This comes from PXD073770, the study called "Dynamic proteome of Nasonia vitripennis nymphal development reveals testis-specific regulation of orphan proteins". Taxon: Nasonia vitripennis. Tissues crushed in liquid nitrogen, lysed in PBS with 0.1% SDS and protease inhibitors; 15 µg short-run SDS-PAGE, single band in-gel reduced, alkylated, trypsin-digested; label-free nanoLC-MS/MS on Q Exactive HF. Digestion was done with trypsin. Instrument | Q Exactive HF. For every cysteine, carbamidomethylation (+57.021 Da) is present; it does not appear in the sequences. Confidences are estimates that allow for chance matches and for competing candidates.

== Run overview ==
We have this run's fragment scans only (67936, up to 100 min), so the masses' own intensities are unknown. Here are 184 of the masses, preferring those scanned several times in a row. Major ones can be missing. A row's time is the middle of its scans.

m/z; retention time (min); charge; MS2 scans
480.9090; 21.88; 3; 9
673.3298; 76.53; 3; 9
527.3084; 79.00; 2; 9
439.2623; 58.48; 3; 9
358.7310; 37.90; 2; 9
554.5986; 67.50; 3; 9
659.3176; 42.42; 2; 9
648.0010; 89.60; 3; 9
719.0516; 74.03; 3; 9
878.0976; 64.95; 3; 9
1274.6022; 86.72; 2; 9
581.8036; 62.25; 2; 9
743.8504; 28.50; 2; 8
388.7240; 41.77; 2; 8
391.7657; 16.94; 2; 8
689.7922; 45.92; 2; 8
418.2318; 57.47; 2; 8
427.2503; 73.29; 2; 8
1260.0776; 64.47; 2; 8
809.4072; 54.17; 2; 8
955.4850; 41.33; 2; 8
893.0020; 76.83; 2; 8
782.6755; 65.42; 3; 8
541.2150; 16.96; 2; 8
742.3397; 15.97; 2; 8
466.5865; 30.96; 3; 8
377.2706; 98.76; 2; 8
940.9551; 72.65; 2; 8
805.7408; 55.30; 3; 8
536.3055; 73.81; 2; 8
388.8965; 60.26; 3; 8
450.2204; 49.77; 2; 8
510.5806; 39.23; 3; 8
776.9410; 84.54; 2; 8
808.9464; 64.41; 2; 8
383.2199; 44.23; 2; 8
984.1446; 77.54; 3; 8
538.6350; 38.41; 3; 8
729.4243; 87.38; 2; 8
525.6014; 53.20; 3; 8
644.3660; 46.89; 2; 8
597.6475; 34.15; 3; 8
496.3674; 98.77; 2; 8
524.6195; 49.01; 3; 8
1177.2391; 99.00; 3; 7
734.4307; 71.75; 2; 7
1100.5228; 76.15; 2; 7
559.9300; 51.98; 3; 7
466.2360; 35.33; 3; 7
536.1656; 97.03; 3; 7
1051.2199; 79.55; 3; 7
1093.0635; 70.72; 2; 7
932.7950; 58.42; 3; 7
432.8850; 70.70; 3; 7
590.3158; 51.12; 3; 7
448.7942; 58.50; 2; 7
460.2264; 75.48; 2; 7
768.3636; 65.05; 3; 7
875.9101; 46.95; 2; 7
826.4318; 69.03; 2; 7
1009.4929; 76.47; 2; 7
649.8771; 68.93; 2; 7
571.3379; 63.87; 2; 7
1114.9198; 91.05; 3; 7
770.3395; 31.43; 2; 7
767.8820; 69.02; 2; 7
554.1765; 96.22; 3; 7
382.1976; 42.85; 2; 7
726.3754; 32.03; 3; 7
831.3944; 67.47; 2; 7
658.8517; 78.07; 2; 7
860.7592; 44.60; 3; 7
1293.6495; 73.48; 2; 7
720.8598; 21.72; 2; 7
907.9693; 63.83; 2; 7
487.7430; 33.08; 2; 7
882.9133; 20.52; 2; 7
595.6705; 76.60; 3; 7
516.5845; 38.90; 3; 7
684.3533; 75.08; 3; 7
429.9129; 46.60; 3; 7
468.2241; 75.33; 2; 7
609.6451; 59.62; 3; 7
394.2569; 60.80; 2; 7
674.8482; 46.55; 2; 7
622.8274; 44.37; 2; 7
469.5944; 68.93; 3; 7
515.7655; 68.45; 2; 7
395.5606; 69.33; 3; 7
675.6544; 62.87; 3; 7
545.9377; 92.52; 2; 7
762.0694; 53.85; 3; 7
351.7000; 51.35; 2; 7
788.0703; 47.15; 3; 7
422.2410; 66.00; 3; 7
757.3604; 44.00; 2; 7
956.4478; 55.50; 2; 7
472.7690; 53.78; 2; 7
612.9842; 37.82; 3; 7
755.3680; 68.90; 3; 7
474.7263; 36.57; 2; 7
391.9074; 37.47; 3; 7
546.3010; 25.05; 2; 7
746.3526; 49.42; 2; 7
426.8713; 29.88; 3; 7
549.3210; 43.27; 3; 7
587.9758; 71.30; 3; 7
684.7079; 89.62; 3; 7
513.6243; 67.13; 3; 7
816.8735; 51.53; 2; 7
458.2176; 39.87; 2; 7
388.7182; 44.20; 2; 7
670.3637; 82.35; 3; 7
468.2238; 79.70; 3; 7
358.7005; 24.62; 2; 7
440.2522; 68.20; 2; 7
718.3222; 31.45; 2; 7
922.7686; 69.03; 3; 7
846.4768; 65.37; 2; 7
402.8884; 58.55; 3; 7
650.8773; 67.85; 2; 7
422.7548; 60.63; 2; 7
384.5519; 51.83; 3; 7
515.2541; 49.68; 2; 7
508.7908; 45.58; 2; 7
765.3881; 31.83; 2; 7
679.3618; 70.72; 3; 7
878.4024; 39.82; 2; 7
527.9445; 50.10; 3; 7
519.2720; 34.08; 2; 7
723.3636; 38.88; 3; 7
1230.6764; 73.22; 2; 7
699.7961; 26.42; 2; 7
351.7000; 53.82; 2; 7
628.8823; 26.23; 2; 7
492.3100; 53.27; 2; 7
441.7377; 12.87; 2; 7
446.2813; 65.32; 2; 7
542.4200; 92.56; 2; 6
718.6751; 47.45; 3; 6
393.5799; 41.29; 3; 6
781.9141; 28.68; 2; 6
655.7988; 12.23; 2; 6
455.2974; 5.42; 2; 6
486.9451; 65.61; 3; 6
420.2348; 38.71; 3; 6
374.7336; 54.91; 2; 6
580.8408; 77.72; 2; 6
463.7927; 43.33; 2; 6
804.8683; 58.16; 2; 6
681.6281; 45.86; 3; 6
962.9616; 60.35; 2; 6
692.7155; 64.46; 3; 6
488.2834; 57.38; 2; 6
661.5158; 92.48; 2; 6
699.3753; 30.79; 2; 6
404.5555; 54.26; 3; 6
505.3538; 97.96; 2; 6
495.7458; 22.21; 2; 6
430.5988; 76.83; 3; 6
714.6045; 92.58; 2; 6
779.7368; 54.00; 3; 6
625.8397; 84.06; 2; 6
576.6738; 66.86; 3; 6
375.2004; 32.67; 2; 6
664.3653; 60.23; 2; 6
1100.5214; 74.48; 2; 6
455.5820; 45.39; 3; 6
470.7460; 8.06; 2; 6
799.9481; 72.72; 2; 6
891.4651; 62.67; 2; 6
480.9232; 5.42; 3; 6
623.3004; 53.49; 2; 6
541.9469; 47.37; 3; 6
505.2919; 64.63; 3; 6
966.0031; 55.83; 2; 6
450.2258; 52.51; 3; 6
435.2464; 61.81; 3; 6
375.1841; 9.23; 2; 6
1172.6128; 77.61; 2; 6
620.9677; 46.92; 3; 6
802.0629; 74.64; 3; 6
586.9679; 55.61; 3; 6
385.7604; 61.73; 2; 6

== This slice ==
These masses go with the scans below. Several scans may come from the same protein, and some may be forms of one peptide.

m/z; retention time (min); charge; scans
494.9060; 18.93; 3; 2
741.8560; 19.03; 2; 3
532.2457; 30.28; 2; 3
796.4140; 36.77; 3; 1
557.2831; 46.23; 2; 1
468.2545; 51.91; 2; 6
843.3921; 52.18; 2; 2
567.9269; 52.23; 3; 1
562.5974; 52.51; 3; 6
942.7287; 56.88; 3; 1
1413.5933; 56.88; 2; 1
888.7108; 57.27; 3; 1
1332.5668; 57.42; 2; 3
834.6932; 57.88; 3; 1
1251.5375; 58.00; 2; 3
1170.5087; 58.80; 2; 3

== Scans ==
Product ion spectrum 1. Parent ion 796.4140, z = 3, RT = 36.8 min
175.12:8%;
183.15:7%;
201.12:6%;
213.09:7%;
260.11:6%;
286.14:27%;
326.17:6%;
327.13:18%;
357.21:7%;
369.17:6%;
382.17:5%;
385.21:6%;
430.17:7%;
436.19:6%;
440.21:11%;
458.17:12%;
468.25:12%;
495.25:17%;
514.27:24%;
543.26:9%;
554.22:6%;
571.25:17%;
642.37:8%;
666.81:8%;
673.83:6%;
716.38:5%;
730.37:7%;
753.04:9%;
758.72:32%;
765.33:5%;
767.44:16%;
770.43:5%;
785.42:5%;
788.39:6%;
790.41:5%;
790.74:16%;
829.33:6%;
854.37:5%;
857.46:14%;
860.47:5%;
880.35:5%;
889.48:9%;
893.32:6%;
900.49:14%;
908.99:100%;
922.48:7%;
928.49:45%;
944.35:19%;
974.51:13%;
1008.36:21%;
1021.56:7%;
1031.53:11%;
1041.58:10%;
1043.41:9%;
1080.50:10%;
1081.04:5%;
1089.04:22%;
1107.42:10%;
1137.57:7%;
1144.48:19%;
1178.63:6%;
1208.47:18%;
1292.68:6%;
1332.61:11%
Assigned peaks: 175.12 [y1]; 514.27 [y4]; 642.37 [y5]; 770.43 [y6]; 857.46 [y7]; 928.49 [y8]; 1041.58 [y9]; 1178.63 [y10]; 1292.68 [y11]; 767.44 [y13^2]; 860.47 [y15^2]; 908.99 [y16^2]; 974.51 [y17^2]; 1031.53 [y18^2]; 1089.04 [y19^2]; 1137.57 [y20^2]; 758.72 [y20^3]; 326.17 [b3]; 440.21 [b4]; 571.25 [b5]; 854.37 [b8]; 673.83 [b12^2]; 730.37 [b13^2]; 900.49 [y16-NH3^2]; 554.22 [b5-NH3]; 183.15 [a2]; 543.26 [a5]; 790.41 [precursor-H2O^3]; 790.74 [precursor-NH3^3]; 213.09 [internal PD]; 327.13 [internal PDN]; 357.21 [internal DLK]; 458.17 [internal PDNM]
Peptide candidates: {"LPDNMPADLKNHIASQKPQNR": "99%"}
Protein: Sodium/potassium-transporting ATPase subunit beta-2 (100120521, A0A7M7G561)

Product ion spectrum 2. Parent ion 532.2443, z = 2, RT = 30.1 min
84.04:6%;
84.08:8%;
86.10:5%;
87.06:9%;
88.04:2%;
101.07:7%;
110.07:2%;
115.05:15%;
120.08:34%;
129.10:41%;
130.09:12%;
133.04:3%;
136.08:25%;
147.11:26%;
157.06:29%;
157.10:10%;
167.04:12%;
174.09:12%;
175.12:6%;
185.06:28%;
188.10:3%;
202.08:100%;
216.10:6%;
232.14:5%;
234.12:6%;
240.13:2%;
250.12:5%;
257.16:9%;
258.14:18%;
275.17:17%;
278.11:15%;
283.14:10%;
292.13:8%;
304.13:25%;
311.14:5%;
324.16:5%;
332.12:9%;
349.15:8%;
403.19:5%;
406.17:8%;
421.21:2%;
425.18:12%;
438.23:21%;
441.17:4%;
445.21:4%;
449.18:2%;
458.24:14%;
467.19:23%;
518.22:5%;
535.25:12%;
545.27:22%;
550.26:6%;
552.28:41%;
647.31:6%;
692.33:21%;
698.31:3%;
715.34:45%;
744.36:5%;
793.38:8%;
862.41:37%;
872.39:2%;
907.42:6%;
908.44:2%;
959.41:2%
Assigned peaks: 147.11 [y1]; 275.17 [y2]; 438.23 [y3]; 552.28 [y4]; 715.34 [y5]; 862.41 [y6]; 202.08 [b2]; 349.15 [b3]; 129.10 [y1-H2O]; 130.09 [y1-NH3]; 257.16 [y2-H2O]; 258.14 [y2-NH3]; 421.21 [y3-NH3]; 535.25 [y4-NH3]; 698.31 [y5-NH3]; 185.06 [b2-NH3]; 332.12 [b3-NH3]; 174.09 [a2]; 250.12 [internal YN-CO]; 278.11 [internal YN]; 283.14 [internal FY-CO]; 292.13 [internal YQ]; 311.14 [internal FY]; 406.17 [internal NYQ]; 425.18 [internal NFY]; 84.04 [Q-NH3 immonium]; 84.08 [K-NH3 immonium]; 87.06 [N immonium]; 101.07 [Q immonium]; 120.08 [F immonium]; 136.08 [Y immonium]
Peptide candidates: {"SNFYNYQK": "99%"}
Protein: Sodium/potassium-transporting ATPase subunit beta-2 (100120521, A0A7M7G561)

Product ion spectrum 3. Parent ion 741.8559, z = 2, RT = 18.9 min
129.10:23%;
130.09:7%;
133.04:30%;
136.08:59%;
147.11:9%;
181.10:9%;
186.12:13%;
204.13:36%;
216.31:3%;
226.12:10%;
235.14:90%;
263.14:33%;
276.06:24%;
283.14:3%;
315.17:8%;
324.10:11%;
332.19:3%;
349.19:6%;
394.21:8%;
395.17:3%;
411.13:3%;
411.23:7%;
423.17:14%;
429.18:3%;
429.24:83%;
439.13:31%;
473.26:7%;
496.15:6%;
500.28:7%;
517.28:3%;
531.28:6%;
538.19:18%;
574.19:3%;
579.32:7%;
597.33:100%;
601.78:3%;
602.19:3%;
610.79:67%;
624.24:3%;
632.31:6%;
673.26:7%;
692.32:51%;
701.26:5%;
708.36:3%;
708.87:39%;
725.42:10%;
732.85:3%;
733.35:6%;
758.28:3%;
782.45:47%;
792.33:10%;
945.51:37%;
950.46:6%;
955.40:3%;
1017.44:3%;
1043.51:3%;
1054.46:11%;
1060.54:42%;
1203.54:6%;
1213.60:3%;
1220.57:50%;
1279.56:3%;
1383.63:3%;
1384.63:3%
Assigned peaks: 147.11 [y1]; 204.13 [y2]; 332.19 [y3]; 429.24 [y4]; 500.28 [y5]; 597.33 [y6]; 725.42 [y7]; 782.45 [y8]; 945.51 [y9]; 473.26 [y9^2]; 1060.54 [y10]; 1220.57 [y11]; 610.79 [y11^2]; 1383.63 [y12]; 692.32 [y12^2]; 263.14 [b2]; 423.17 [b3]; 538.19 [b4]; 701.26 [b5]; 758.28 [b6]; 1054.46 [b9]; 1279.56 [b11]; 129.10 [y1-H2O]; 130.09 [y1-NH3]; 186.12 [y2-H2O]; 315.17 [y3-NH3]; 411.23 [y4-H2O]; 1043.51 [y10-NH3]; 1203.54 [y11-NH3]; 601.78 [y11-H2O^2]; 235.14 [a2]; 395.17 [a3]; 673.26 [a5]; 732.85 [precursor-H2O^2]; 733.35 [precursor-NH3^2]; 226.12 [internal PQ]; 276.06 [internal CD]; 283.14 [internal PQG]; 324.10 [internal YC]; 349.19 [internal YGK]; 394.21 [internal PAPQ]; 439.13 [internal YCD]; 496.15 [internal CDYG]; 602.19 [internal YCDY]; 133.04 [C(cam) immonium]; 136.08 [Y immonium]; 1384.63 [y12+i]
Peptide candidates: {"VYCDYGKPAPQGK": "99%"}
Protein: Sodium/potassium-transporting ATPase subunit beta-2 (100120521, A0A7M7G561)

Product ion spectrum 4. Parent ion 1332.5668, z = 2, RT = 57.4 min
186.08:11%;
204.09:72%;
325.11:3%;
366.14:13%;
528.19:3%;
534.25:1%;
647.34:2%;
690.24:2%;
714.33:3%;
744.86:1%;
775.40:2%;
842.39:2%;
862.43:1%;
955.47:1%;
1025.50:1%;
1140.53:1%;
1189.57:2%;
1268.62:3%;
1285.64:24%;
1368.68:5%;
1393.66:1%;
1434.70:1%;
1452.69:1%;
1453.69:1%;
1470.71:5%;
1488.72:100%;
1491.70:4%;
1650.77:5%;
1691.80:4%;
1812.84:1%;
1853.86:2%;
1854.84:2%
Assigned peaks: 534.25 [b5]; 647.34 [b6]; 775.40 [b7]; 862.43 [b8]; 1025.50 [b9]; 186.08 [HexNAc-H2O]; 204.09 [HexNAc]; 366.14 [HexHexNAc]; 528.19 [Hex2HexNAc]; 744.86 [Y1^2]; 1285.64 [Y0]; 1488.72 [Y1]; 1691.80 [Y2]; 1853.86 [Y3]
Peptide candidates: {"ALDSFLQSYN[Glycan:HexNAc2Hex6]K": "90%"}
Protein: Sodium/potassium-transporting ATPase subunit beta-2 (100120521, A0A7M7G561)

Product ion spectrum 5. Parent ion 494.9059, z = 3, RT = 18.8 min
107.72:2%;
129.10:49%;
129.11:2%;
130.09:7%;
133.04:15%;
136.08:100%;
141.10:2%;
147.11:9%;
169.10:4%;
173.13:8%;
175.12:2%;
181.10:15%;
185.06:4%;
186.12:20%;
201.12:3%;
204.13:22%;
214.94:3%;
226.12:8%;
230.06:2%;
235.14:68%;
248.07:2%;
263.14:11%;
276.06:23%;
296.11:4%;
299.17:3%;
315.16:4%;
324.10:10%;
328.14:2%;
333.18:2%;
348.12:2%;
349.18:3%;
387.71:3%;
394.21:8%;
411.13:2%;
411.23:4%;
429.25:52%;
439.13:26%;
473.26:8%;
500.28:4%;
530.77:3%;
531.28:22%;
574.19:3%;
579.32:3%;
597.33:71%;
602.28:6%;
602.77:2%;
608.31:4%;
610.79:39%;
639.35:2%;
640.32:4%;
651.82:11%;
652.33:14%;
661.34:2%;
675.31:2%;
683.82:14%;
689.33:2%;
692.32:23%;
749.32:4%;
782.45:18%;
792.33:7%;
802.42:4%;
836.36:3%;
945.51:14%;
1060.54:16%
Same neutral mass as scan 3, in a different charge state and at about the same time. The peaks in common include that scan's y5, y6, y8, y9, y9^2, y10, y11^2 and y12^2.
Assigned peaks: 147.11 [y1]; 204.13 [y2]; 429.25 [y4]; 500.28 [y5]; 597.33 [y6]; 299.17 [y6^2]; 782.45 [y8]; 945.51 [y9]; 473.26 [y9^2]; 1060.54 [y10]; 530.77 [y10^2]; 610.79 [y11^2]; 692.32 [y12^2]; 263.14 [b2]; 129.10 [y1-H2O]; 130.09 [y1-NH3]; 186.12 [y2-H2O]; 315.16 [y3-NH3]; 411.23 [y4-H2O]; 602.28 [y11-NH3^2]; 235.14 [a2]; 141.10 [internal PA-CO]; 169.10 [internal PA]; 226.12 [internal PQ]; 248.07 [internal CD-CO]; 276.06 [internal CD]; 296.11 [internal YC-CO]; 324.10 [internal YC]; 349.18 [internal YGK]; 394.21 [internal PAPQ]; 439.13 [internal YCD]; 133.04 [C(cam) immonium]; 136.08 [Y immonium]
Peptide candidates: {"VYCDYGKPAPQGK": "99%"}
Protein: Sodium/potassium-transporting ATPase subunit beta-2 (100120521, A0A7M7G561)

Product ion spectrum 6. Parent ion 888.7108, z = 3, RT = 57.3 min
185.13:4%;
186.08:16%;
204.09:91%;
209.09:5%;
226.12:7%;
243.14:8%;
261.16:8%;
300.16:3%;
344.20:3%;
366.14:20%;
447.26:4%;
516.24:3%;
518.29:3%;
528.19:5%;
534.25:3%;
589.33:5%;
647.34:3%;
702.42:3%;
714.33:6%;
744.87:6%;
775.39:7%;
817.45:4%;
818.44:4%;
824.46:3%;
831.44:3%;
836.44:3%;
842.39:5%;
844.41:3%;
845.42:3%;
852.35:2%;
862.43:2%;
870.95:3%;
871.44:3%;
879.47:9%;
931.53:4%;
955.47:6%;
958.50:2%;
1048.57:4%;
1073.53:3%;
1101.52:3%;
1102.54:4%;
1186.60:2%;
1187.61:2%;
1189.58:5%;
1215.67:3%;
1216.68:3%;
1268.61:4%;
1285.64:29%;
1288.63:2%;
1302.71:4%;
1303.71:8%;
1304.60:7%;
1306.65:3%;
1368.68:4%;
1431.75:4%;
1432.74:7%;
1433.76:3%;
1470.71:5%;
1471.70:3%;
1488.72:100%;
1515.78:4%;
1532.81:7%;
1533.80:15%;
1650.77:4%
Assigned peaks: 261.16 [y2]; 1101.52 [y9]; 185.13 [b2]; 300.16 [b3]; 534.25 [b5]; 647.34 [b6]; 775.39 [b7]; 862.43 [b8]; 243.14 [y2-H2O]; 516.24 [b5-H2O]; 844.41 [b8-H2O]; 186.08 [HexNAc-H2O]; 204.09 [HexNAc]; 366.14 [HexHexNAc]; 528.19 [Hex2HexNAc]; 1285.64 [Y0]; 1488.72 [Y1]
Peptide candidates: {"ALDSFLQSYN[Glycan:HexNAc2Hex6]K": "90%"}
Protein: Sodium/potassium-transporting ATPase subunit beta-2 (100120521, A0A7M7G561)

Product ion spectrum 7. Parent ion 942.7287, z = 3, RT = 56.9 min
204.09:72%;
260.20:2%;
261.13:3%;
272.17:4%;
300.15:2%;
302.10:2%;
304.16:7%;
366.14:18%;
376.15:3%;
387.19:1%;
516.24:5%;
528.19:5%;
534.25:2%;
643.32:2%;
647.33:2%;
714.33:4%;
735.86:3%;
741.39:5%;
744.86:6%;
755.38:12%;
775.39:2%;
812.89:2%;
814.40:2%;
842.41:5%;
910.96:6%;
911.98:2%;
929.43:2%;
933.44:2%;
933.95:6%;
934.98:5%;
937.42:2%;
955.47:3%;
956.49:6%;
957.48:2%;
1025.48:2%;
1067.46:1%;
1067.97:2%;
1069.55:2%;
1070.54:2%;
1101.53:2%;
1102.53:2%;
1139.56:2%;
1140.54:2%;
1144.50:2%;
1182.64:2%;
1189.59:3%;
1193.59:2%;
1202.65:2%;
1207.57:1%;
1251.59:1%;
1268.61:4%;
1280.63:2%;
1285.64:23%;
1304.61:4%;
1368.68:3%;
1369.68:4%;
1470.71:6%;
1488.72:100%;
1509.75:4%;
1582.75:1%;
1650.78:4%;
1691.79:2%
Assigned peaks: 1101.53 [y9]; 300.15 [b3]; 387.19 [b4]; 534.25 [b5]; 647.33 [b6]; 775.39 [b7]; 1025.48 [b9]; 1139.56 [b10]; 516.24 [b5-H2O]; 204.09 [HexNAc]; 366.14 [HexHexNAc]; 528.19 [Hex2HexNAc]; 643.32 [Y0^2]; 744.86 [Y1^2]; 1285.64 [Y0]; 1488.72 [Y1]; 1691.79 [Y2]; 1102.53 [y9+i]
Peptide candidates: {"ALDSFLQSYN[Glycan:HexNAc2Hex7]K": "90%"}
Protein: Sodium/potassium-transporting ATPase subunit beta-2 (100120521, A0A7M7G561)

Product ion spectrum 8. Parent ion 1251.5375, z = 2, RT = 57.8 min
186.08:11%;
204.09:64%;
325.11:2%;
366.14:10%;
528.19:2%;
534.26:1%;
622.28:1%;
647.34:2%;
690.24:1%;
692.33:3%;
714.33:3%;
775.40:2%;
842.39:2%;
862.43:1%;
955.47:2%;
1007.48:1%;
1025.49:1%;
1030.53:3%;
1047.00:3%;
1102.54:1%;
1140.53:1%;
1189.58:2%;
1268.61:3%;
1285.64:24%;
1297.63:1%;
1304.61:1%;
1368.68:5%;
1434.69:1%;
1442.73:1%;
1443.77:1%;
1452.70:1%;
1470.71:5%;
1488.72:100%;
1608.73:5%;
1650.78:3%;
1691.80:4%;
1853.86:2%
Assigned peaks: 534.26 [b5]; 647.34 [b6]; 775.40 [b7]; 862.43 [b8]; 1025.49 [b9]; 622.28 [y5-NH3]; 1007.48 [b9-H2O]; 186.08 [HexNAc-H2O]; 204.09 [HexNAc]; 366.14 [HexHexNAc]; 528.19 [Hex2HexNAc]; 1285.64 [Y0]; 1488.72 [Y1]; 1691.80 [Y2]; 1853.86 [Y3]
Peptide candidates: {"ALDSFLQSYN[Glycan:HexNAc2Hex5]K": "90%"}
Protein: Sodium/potassium-transporting ATPase subunit beta-2 (100120521, A0A7M7G561)

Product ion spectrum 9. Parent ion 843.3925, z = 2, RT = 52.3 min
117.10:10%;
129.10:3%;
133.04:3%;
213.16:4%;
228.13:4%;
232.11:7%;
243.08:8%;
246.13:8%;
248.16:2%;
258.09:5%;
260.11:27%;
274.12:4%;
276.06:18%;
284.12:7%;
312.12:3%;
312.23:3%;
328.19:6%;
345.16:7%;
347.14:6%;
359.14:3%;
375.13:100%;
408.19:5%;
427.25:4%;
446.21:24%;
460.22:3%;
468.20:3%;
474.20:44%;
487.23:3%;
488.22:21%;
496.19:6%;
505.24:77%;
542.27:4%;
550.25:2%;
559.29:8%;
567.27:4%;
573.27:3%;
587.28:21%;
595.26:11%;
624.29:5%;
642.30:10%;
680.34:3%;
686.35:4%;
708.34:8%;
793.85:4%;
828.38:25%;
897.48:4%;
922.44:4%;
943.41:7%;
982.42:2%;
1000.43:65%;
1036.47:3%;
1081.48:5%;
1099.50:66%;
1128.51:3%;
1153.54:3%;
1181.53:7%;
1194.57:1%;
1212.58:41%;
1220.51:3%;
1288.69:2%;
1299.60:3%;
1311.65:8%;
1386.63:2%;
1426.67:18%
Assigned peaks: 248.16 [y2]; 408.19 [y3]; 505.24 [y4]; 642.30 [y5]; 828.38 [y6]; 943.41 [y7]; 1000.43 [y8]; 1099.50 [y9]; 550.25 [y9^2]; 1212.58 [y10]; 1311.65 [y11]; 1426.67 [y12]; 793.85 [y13^2]; 260.11 [b2]; 375.13 [b3]; 474.20 [b4]; 587.28 [b5]; 686.35 [b6]; 1181.53 [b10]; 129.10 [y1-H2O]; 487.23 [y4-H2O]; 488.22 [y4-NH3]; 624.29 [y5-H2O]; 982.42 [y8-H2O]; 1081.48 [y9-H2O]; 1194.57 [y10-H2O]; 232.11 [a2]; 347.14 [a3]; 446.21 [a4]; 559.29 [a5]; 1153.54 [a10]; 213.16 [internal VI]; 258.09 [internal PC]; 276.06 [internal CD]; 312.23 [internal VIV]; 328.19 [internal DVI]; 359.14 [internal GDW]; 427.25 [internal DVIV]; 496.19 [internal GDWH]; 133.04 [C(cam) immonium]
Peptide candidates: {"VCDVIVGDWHPCTK": "99%"}
Protein: Sodium/potassium-transporting ATPase subunit beta-2 (100120521, A0A7M7G561)

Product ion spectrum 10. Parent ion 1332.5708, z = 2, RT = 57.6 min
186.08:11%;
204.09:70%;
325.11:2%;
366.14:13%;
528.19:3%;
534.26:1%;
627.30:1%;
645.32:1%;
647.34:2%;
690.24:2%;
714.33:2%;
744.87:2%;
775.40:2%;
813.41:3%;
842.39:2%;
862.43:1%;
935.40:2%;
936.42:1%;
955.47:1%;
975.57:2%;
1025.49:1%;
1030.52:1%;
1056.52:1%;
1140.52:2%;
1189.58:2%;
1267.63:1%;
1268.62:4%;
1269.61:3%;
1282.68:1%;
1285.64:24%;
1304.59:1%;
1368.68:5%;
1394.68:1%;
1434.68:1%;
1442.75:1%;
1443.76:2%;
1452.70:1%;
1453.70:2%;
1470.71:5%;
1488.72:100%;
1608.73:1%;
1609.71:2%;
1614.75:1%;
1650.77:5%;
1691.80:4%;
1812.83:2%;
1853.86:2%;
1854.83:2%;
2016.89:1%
Assigned peaks: 534.26 [b5]; 647.34 [b6]; 775.40 [b7]; 862.43 [b8]; 1025.49 [b9]; 186.08 [HexNAc-H2O]; 204.09 [HexNAc]; 366.14 [HexHexNAc]; 528.19 [Hex2HexNAc]; 744.87 [Y1^2]; 1285.64 [Y0]; 1488.72 [Y1]; 1691.80 [Y2]; 1853.86 [Y3]
Peptide candidates: {"ALDSFLQSYN[Glycan:HexNAc2Hex6]K": "90%"}
Protein: Sodium/potassium-transporting ATPase subunit beta-2 (100120521, A0A7M7G561)

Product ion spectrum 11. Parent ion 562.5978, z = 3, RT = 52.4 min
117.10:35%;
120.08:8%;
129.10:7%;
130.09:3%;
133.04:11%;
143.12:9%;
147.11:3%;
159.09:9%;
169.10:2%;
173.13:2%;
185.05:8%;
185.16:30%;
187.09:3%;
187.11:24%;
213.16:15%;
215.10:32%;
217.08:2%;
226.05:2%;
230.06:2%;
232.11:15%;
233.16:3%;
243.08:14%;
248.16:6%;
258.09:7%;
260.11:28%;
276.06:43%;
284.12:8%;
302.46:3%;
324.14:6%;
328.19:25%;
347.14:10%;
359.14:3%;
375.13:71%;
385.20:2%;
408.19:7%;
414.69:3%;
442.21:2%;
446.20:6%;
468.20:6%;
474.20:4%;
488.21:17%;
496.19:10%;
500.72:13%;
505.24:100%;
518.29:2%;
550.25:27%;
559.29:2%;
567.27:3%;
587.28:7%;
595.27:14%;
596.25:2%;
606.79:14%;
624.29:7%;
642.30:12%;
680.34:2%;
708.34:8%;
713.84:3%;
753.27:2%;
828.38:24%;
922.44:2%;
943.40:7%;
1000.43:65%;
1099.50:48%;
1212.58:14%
Same neutral mass as scan 9, in a different charge state and at about the same time. Shared peaks include that scan's y4, y5, y6, y7, y8, y9, y9^2 and y10.
Assigned peaks: 147.11 [y1]; 248.16 [y2]; 408.19 [y3]; 505.24 [y4]; 642.30 [y5]; 828.38 [y6]; 414.69 [y6^2]; 943.40 [y7]; 1000.43 [y8]; 500.72 [y8^2]; 1099.50 [y9]; 550.25 [y9^2]; 1212.58 [y10]; 606.79 [y10^2]; 713.84 [y12^2]; 260.11 [b2]; 375.13 [b3]; 474.20 [b4]; 587.28 [b5]; 129.10 [y1-H2O]; 130.09 [y1-NH3]; 488.21 [y4-NH3]; 624.29 [y5-H2O]; 232.11 [a2]; 347.14 [a3]; 446.20 [a4]; 559.29 [a5]; 185.16 [internal VI-CO]; 187.11 [internal DV-CO]; 213.16 [internal VI]; 215.10 [internal DV]; 258.09 [internal PC]; 276.06 [internal CD]; 324.14 [internal WH]; 328.19 [internal DVI]; 359.14 [internal GDW]; 385.20 [internal IVGD]; 496.19 [internal GDWH]; 133.04 [C(cam) immonium]; 159.09 [W immonium]
Peptide candidates: {"VCDVIVGDWHPCTK": "99%"}
Protein: Sodium/potassium-transporting ATPase subunit beta-2 (100120521, A0A7M7G561)

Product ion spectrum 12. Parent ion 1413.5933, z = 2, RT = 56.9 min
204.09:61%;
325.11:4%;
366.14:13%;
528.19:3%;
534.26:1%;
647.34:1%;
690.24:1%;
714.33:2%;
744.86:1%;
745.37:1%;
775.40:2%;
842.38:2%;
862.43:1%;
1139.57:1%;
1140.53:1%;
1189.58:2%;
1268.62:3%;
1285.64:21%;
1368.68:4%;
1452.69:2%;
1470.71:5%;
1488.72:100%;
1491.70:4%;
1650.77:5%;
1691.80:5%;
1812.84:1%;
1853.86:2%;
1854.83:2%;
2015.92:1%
Assigned peaks: 534.26 [b5]; 647.34 [b6]; 775.40 [b7]; 862.43 [b8]; 204.09 [HexNAc]; 366.14 [HexHexNAc]; 528.19 [Hex2HexNAc]; 744.86 [Y1^2]; 1285.64 [Y0]; 1488.72 [Y1]; 1691.80 [Y2]; 1853.86 [Y3]; 2015.92 [Y4]; 745.37 [Y1^2+i]
Peptide candidates: {"ALDSFLQSYN[Glycan:HexNAc2Hex7]K": "90%"}
Protein: Sodium/potassium-transporting ATPase subunit beta-2 (100120521, A0A7M7G561)

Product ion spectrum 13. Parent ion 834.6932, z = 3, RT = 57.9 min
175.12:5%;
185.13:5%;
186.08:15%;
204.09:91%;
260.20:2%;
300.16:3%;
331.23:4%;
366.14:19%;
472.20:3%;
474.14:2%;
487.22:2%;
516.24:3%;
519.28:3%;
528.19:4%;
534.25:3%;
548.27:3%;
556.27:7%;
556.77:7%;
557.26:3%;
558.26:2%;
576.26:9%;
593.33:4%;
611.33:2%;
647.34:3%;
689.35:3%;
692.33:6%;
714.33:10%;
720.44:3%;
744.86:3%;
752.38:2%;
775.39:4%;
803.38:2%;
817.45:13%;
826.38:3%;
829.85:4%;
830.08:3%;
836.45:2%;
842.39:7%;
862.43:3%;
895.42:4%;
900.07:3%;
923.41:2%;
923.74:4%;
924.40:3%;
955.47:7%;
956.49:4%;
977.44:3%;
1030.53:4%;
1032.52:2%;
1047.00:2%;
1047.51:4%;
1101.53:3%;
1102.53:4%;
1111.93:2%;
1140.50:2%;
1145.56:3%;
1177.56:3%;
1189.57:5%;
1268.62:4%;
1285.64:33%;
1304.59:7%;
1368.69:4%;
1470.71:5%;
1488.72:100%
Assigned peaks: 752.38 [y6]; 1101.53 [y9]; 185.13 [b2]; 300.16 [b3]; 534.25 [b5]; 647.34 [b6]; 775.39 [b7]; 862.43 [b8]; 516.24 [b5-H2O]; 186.08 [HexNAc-H2O]; 204.09 [HexNAc]; 366.14 [HexHexNAc]; 528.19 [Hex2HexNAc]; 744.86 [Y1^2]; 1285.64 [Y0]; 1488.72 [Y1]; 1102.53 [y9+i]
Peptide candidates: {"ALDSFLQSYN[Glycan:HexNAc2Hex5]K": "90%"}
Protein: Sodium/potassium-transporting ATPase subunit beta-2 (100120521, A0A7M7G561)

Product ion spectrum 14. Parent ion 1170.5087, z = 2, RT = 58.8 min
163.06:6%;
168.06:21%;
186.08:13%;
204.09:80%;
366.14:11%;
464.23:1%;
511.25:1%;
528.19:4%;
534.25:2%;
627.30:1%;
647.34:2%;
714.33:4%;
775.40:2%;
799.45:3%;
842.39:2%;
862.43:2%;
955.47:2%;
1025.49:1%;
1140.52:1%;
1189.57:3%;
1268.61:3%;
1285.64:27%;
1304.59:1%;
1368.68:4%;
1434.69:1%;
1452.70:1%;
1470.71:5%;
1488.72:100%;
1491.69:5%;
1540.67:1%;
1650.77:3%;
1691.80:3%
Assigned peaks: 511.25 [y4]; 534.25 [b5]; 647.34 [b6]; 775.40 [b7]; 862.43 [b8]; 1025.49 [b9]; 168.06 [HexNAc-2H2O]; 186.08 [HexNAc-H2O]; 204.09 [HexNAc]; 366.14 [HexHexNAc]; 528.19 [Hex2HexNAc]; 1285.64 [Y0]; 1488.72 [Y1]; 1691.80 [Y2]
Peptide candidates: {"ALDSFLQSYN[Glycan:HexNAc2Hex4]K": "90%"}
Protein: Sodium/potassium-transporting ATPase subunit beta-2 (100120521, A0A7M7G561)

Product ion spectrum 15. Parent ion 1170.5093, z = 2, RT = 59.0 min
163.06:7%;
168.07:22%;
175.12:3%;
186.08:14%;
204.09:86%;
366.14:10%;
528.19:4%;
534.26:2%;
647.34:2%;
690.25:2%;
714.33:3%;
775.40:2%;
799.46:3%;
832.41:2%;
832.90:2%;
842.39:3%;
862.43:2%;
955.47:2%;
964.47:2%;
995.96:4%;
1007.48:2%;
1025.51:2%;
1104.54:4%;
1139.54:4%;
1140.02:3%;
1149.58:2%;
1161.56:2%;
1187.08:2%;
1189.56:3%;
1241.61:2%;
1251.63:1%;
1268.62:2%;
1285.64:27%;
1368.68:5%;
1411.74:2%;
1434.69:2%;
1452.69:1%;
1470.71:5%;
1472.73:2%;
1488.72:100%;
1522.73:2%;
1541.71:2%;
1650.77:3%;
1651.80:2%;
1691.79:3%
Assigned peaks: 534.26 [b5]; 647.34 [b6]; 775.40 [b7]; 862.43 [b8]; 1139.54 [b10]; 1007.48 [b9-H2O]; 168.07 [HexNAc-2H2O]; 186.08 [HexNAc-H2O]; 204.09 [HexNAc]; 366.14 [HexHexNAc]; 528.19 [Hex2HexNAc]; 1285.64 [Y0]; 1488.72 [Y1]; 1691.79 [Y2]
Peptide candidates: {"ALDSFLQSYN[Glycan:HexNAc2Hex4]K": "90%"}
Protein: Sodium/potassium-transporting ATPase subunit beta-2 (100120521, A0A7M7G561)

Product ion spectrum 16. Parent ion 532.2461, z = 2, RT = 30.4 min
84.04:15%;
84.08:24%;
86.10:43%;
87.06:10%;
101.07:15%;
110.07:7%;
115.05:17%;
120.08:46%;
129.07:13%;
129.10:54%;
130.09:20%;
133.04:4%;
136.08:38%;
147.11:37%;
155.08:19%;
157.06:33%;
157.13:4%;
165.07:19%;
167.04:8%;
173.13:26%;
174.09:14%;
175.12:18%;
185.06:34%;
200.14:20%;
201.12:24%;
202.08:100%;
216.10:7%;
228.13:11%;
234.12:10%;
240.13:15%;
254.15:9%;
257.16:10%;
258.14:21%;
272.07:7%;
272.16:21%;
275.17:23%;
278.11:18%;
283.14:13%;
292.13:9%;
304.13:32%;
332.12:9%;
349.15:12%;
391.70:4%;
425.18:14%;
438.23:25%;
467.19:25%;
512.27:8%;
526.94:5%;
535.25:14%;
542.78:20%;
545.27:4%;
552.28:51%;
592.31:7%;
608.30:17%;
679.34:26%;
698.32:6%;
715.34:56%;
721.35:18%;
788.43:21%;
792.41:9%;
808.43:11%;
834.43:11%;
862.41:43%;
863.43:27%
Same precursor as scan 2 and at about the same time. Shared peaks include scan 2's b2, b3, y1, y2, y3, y4, y5 and y6.
Assigned peaks: 147.11 [y1]; 275.17 [y2]; 438.23 [y3]; 552.28 [y4]; 715.34 [y5]; 862.41 [y6]; 202.08 [b2]; 349.15 [b3]; 129.10 [y1-H2O]; 130.09 [y1-NH3]; 257.16 [y2-H2O]; 258.14 [y2-NH3]; 535.25 [y4-NH3]; 698.32 [y5-NH3]; 185.06 [b2-NH3]; 332.12 [b3-NH3]; 174.09 [a2]; 278.11 [internal YN]; 292.13 [internal YQ]; 425.18 [internal NFY]; 84.04 [Q-NH3 immonium]; 84.08 [K-NH3 immonium]; 87.06 [N immonium]; 101.07 [Q immonium]; 120.08 [F immonium]; 136.08 [Y immonium]
Peptide candidates: {"SNFYNYQK": "99%"}
Protein: Sodium/potassium-transporting ATPase subunit beta-2 (100120521, A0A7M7G561)

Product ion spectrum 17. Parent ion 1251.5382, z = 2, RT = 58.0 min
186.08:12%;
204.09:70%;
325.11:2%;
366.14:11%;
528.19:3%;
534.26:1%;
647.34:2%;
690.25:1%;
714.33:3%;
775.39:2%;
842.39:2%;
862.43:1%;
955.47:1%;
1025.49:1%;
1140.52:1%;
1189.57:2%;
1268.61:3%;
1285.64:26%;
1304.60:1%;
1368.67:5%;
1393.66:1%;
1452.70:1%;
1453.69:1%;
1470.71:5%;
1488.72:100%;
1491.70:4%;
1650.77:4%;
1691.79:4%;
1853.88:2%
Assigned peaks: 534.26 [b5]; 647.34 [b6]; 775.39 [b7]; 862.43 [b8]; 1025.49 [b9]; 186.08 [HexNAc-H2O]; 204.09 [HexNAc]; 366.14 [HexHexNAc]; 528.19 [Hex2HexNAc]; 1285.64 [Y0]; 1488.72 [Y1]; 1691.79 [Y2]
Peptide candidates: {"ALDSFLQSYN[Glycan:HexNAc2Hex5]K": "90%"}
Protein: Sodium/potassium-transporting ATPase subunit beta-2 (100120521, A0A7M7G561)

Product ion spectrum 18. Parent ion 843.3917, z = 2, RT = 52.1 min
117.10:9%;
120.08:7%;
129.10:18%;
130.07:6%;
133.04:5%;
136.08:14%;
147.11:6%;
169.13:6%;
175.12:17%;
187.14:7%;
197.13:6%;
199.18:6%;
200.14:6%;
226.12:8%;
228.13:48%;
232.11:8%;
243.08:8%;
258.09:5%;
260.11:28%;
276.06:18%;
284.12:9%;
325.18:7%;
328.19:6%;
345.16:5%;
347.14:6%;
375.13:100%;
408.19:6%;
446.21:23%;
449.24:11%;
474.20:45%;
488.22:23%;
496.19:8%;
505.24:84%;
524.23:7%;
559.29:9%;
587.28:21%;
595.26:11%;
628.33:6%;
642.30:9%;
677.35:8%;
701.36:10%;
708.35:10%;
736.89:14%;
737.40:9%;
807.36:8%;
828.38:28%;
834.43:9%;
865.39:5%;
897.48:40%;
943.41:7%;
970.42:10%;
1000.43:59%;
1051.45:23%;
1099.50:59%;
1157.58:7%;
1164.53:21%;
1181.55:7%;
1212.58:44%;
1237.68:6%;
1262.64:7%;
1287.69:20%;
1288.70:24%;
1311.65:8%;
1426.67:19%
The same precursor as scan 9 and at about the same time. Shared peaks include scan 9's y5, y6, y7, y8, y9, y10, y11 and y12.
Assigned peaks: 147.11 [y1]; 408.19 [y3]; 505.24 [y4]; 642.30 [y5]; 828.38 [y6]; 943.41 [y7]; 1000.43 [y8]; 1099.50 [y9]; 1212.58 [y10]; 1311.65 [y11]; 1426.67 [y12]; 260.11 [b2]; 375.13 [b3]; 474.20 [b4]; 587.28 [b5]; 1181.55 [b10]; 129.10 [y1-H2O]; 488.22 [y4-NH3]; 232.11 [a2]; 347.14 [a3]; 446.21 [a4]; 559.29 [a5]; 258.09 [internal PC]; 276.06 [internal CD]; 328.19 [internal DVI]; 496.19 [internal GDWH]; 133.04 [C(cam) immonium]
Peptide candidates: {"VCDVIVGDWHPCTK": "99%"}
Protein: Sodium/potassium-transporting ATPase subunit beta-2 (100120521, A0A7M7G561)

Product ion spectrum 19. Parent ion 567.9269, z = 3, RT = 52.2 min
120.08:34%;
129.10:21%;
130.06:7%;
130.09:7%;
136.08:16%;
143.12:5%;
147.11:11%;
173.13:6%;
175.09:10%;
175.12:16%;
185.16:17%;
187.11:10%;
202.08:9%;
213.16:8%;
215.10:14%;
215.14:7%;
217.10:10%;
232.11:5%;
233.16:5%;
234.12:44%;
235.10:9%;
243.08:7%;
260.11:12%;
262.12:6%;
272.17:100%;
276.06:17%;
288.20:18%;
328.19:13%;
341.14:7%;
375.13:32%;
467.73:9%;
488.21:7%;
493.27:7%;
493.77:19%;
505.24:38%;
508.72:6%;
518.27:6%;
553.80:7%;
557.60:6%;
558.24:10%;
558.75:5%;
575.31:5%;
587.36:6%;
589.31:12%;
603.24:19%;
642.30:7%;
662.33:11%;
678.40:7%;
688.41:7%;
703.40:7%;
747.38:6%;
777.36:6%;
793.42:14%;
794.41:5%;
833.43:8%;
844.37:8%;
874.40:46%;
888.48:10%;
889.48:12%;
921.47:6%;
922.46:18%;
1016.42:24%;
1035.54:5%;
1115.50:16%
Relative to scan 11, the neutral mass is about 15.99 Da heavier. The peaks in common include scan 11's b2, b3, y1, y4 and y5. Moved by the same mass, divided by the ion's charge: that scan's y6 to 844.37, y8 to 1016.42, y8^2 to 508.72, y9 to 1115.50, y9^2 to 558.24.
Assigned peaks: 147.11 [y1]; 505.24 [y4]; 642.30 [y5]; 844.37 [y6]; 1016.42 [y8]; 508.72 [y8^2]; 1115.50 [y9]; 558.24 [y9^2]; 260.11 [b2]; 375.13 [b3]; 129.10 [y1-H2O]; 130.09 [y1-NH3]; 488.21 [y4-NH3]; 232.11 [a2]; 328.19 [internal DVI]
Peptide candidates: {"VCDVIVGDW[Oxidation]HPCTK": "75%"}
Protein: Sodium/potassium-transporting ATPase subunit beta-2 (100120521, A0A7M7G561), if the peptide is right

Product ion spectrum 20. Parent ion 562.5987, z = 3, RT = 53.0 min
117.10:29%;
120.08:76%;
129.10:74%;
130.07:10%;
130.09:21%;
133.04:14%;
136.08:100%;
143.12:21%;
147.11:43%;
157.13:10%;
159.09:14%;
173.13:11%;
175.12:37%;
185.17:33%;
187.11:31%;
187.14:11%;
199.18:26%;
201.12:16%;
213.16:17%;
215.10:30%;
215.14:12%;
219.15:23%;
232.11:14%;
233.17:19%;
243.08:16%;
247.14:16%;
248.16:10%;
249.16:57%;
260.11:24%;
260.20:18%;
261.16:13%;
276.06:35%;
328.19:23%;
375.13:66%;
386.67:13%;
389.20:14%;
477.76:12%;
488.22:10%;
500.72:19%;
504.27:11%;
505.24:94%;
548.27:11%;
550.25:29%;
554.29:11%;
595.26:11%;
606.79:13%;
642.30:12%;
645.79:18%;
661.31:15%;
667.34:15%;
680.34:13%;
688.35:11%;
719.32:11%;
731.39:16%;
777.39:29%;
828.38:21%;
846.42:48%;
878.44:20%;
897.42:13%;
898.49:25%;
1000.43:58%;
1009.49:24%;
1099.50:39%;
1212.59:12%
Same precursor as scan 11. The peaks in common include that scan's y5, y6, y8, y8^2, y9, y9^2, y10 and y10^2.
Assigned peaks: 147.11 [y1]; 248.16 [y2]; 505.24 [y4]; 642.30 [y5]; 828.38 [y6]; 1000.43 [y8]; 500.72 [y8^2]; 1099.50 [y9]; 550.25 [y9^2]; 1212.59 [y10]; 606.79 [y10^2]; 260.11 [b2]; 375.13 [b3]; 129.10 [y1-H2O]; 130.09 [y1-NH3]; 488.22 [y4-NH3]; 232.11 [a2]; 328.19 [internal DVI]; 133.04 [C(cam) immonium]; 159.09 [W immonium]
Peptide candidates: {"VCDVIVGDWHPCTK": "99%"}
Protein: Sodium/potassium-transporting ATPase subunit beta-2 (100120521, A0A7M7G561)

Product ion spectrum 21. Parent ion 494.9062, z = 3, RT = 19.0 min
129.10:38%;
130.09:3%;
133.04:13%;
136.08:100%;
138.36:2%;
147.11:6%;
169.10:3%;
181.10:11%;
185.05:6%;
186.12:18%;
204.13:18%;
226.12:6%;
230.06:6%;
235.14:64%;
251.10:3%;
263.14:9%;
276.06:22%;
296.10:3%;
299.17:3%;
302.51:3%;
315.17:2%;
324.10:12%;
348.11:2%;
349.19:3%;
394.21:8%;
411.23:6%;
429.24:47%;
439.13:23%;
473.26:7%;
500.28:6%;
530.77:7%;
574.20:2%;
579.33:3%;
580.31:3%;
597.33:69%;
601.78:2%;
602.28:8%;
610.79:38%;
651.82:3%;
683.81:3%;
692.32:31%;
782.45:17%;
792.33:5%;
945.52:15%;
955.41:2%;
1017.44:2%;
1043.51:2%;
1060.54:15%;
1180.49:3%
The same neutral mass as scan 3, in a different charge state and at about the same time. Recurring here: scan 3's y5, y6, y8, y9, y9^2, y10, y11^2 and y12^2.
Assigned peaks: 147.11 [y1]; 204.13 [y2]; 429.24 [y4]; 500.28 [y5]; 597.33 [y6]; 299.17 [y6^2]; 782.45 [y8]; 945.52 [y9]; 473.26 [y9^2]; 1060.54 [y10]; 530.77 [y10^2]; 610.79 [y11^2]; 692.32 [y12^2]; 263.14 [b2]; 129.10 [y1-H2O]; 130.09 [y1-NH3]; 186.12 [y2-H2O]; 315.17 [y3-NH3]; 411.23 [y4-H2O]; 580.31 [y6-NH3]; 1043.51 [y10-NH3]; 601.78 [y11-H2O^2]; 602.28 [y11-NH3^2]; 235.14 [a2]; 169.10 [internal PA]; 226.12 [internal PQ]; 276.06 [internal CD]; 296.10 [internal YC-CO]; 324.10 [internal YC]; 349.19 [internal YGK]; 394.21 [internal PAPQ]; 439.13 [internal YCD]; 133.04 [C(cam) immonium]; 136.08 [Y immonium]
Peptide candidates: {"VYCDYGKPAPQGK": "99%"}
Protein: Sodium/potassium-transporting ATPase subunit beta-2 (100120521, A0A7M7G561)

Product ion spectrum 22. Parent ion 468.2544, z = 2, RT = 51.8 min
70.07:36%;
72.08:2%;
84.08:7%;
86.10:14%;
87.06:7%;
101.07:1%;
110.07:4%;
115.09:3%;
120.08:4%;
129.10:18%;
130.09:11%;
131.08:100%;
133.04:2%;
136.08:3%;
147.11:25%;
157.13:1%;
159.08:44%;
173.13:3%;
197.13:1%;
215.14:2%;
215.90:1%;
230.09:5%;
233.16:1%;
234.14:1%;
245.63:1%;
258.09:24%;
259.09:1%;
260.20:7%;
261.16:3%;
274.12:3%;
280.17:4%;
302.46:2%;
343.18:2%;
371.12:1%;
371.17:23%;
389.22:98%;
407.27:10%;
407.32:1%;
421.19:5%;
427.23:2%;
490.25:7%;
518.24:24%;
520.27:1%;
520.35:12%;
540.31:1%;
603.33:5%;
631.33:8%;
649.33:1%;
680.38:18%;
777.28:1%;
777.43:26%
Assigned peaks: 147.11 [y1]; 260.20 [y2]; 407.27 [y3]; 520.35 [y4]; 680.38 [y5]; 777.43 [y6]; 389.22 [y6^2]; 159.08 [b2]; 129.10 [y1-H2O]; 130.09 [y1-NH3]; 131.08 [a2]; 230.09 [internal PC-CO]; 233.16 [internal IF-CO]; 258.09 [internal PC]; 261.16 [internal IF]; 274.12 [internal CI]; 371.17 [internal PCI]; 421.19 [internal CIF]; 518.24 [internal PCIF]; 631.33 [internal PCIFL]; 70.07 [P immonium]; 84.08 [K-NH3 immonium]; 86.10 [L/I immonium]; 120.08 [F immonium]; 133.04 [C(cam) immonium]
Peptide candidates: {"SAPCIFLK": "99%"}
Protein: Sodium/potassium-transporting ATPase subunit beta-2 (100120521, A0A7M7G561)

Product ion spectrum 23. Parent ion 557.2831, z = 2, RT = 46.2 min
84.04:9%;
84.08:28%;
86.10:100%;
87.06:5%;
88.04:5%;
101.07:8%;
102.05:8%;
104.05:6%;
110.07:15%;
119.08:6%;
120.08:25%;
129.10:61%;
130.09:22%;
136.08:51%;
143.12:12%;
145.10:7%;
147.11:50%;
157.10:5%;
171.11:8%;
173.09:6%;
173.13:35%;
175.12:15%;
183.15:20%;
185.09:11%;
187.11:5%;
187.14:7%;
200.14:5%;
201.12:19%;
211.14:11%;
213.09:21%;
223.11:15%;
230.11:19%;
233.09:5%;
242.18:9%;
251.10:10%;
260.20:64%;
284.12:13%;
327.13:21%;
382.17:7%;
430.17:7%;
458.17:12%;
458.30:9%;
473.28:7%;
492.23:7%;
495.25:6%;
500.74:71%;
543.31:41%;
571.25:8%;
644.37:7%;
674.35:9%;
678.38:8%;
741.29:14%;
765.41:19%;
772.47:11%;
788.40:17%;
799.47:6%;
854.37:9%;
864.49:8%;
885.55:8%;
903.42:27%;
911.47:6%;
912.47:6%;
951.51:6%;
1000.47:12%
Relative to scan 1, the neutral mass is about 1273.67 Da lighter. The peaks in common include scan 1's b5 and b8. Shifted by that mass, divided by the ion's charge: scan 1's y20^2 to 500.74 (y9^2 here).
Assigned peaks: 147.11 [y1]; 260.20 [y2]; 543.31 [y5]; 674.35 [y6]; 788.40 [y7]; 903.42 [y8]; 1000.47 [y9]; 500.74 [y9^2]; 211.14 [b2]; 571.25 [b5]; 854.37 [b8]; 129.10 [y1-H2O]; 130.09 [y1-NH3]; 242.18 [y2-H2O]; 492.23 [y9-NH3^2]; 183.15 [a2]; 185.09 [internal PD-CO]; 213.09 [internal PD]; 284.12 [internal PAD]; 327.13 [internal PDN]; 458.17 [internal PDNM]; 84.08 [K-NH3 immonium]; 86.10 [L/I immonium]; 87.06 [N immonium]; 88.04 [D immonium]; 104.05 [M immonium]
Peptide candidates: {"LPDNMPADLK": "99%"}
Protein: Sodium/potassium-transporting ATPase subunit beta-2 (100120521, A0A7M7G561)

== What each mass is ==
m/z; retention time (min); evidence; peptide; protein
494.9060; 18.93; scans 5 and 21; VYCDYGKPAPQGK; Sodium/potassium-transporting ATPase subunit beta-2 (A0A7M7G561)
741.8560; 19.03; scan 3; VYCDYGKPAPQGK; Sodium/potassium-transporting ATPase subunit beta-2 (A0A7M7G561)
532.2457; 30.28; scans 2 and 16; SNFYNYQK; Sodium/potassium-transporting ATPase subunit beta-2 (A0A7M7G561)
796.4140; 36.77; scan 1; LPDNMPADLKNHIASQKPQNR; Sodium/potassium-transporting ATPase subunit beta-2 (A0A7M7G561)
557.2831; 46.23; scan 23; LPDNMPADLK; Sodium/potassium-transporting ATPase subunit beta-2 (A0A7M7G561)
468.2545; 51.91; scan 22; SAPCIFLK; Sodium/potassium-transporting ATPase subunit beta-2 (A0A7M7G561)
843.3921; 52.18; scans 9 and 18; VCDVIVGDWHPCTK; Sodium/potassium-transporting ATPase subunit beta-2 (A0A7M7G561)
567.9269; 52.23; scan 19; VCDVIVGDW[Oxidation]HPCTK (uncertain); Sodium/potassium-transporting ATPase subunit beta-2 (A0A7M7G561), if the peptide is right
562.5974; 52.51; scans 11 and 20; VCDVIVGDWHPCTK; Sodium/potassium-transporting ATPase subunit beta-2 (A0A7M7G561)
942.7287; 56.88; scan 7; ALDSFLQSYN[Glycan:HexNAc2Hex7]K; Sodium/potassium-transporting ATPase subunit beta-2 (A0A7M7G561)
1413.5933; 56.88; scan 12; ALDSFLQSYN[Glycan:HexNAc2Hex7]K; Sodium/potassium-transporting ATPase subunit beta-2 (A0A7M7G561)
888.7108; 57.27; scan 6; ALDSFLQSYN[Glycan:HexNAc2Hex6]K; Sodium/potassium-transporting ATPase subunit beta-2 (A0A7M7G561)
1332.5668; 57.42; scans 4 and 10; ALDSFLQSYN[Glycan:HexNAc2Hex6]K; Sodium/potassium-transporting ATPase subunit beta-2 (A0A7M7G561)
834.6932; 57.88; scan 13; ALDSFLQSYN[Glycan:HexNAc2Hex5]K; Sodium/potassium-transporting ATPase subunit beta-2 (A0A7M7G561)
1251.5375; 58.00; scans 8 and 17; ALDSFLQSYN[Glycan:HexNAc2Hex5]K; Sodium/potassium-transporting ATPase subunit beta-2 (A0A7M7G561)
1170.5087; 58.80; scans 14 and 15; ALDSFLQSYN[Glycan:HexNAc2Hex4]K; Sodium/potassium-transporting ATPase subunit beta-2 (A0A7M7G561)

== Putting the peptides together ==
- Scans 1, 2, 3, 4, 5, 6, 7, 8, 9, 10, 11, 12, 13, 14, 15, 16, 17, 18, 20, 21, 22 and 23: 7 peptides of Sodium/potassium-transporting ATPase subunit beta-2 (100120521, A0A7M7G561). These scans cover residues 122-132, 144-186 and 204-224 of its 313 residues. Scan 19 may belong here too.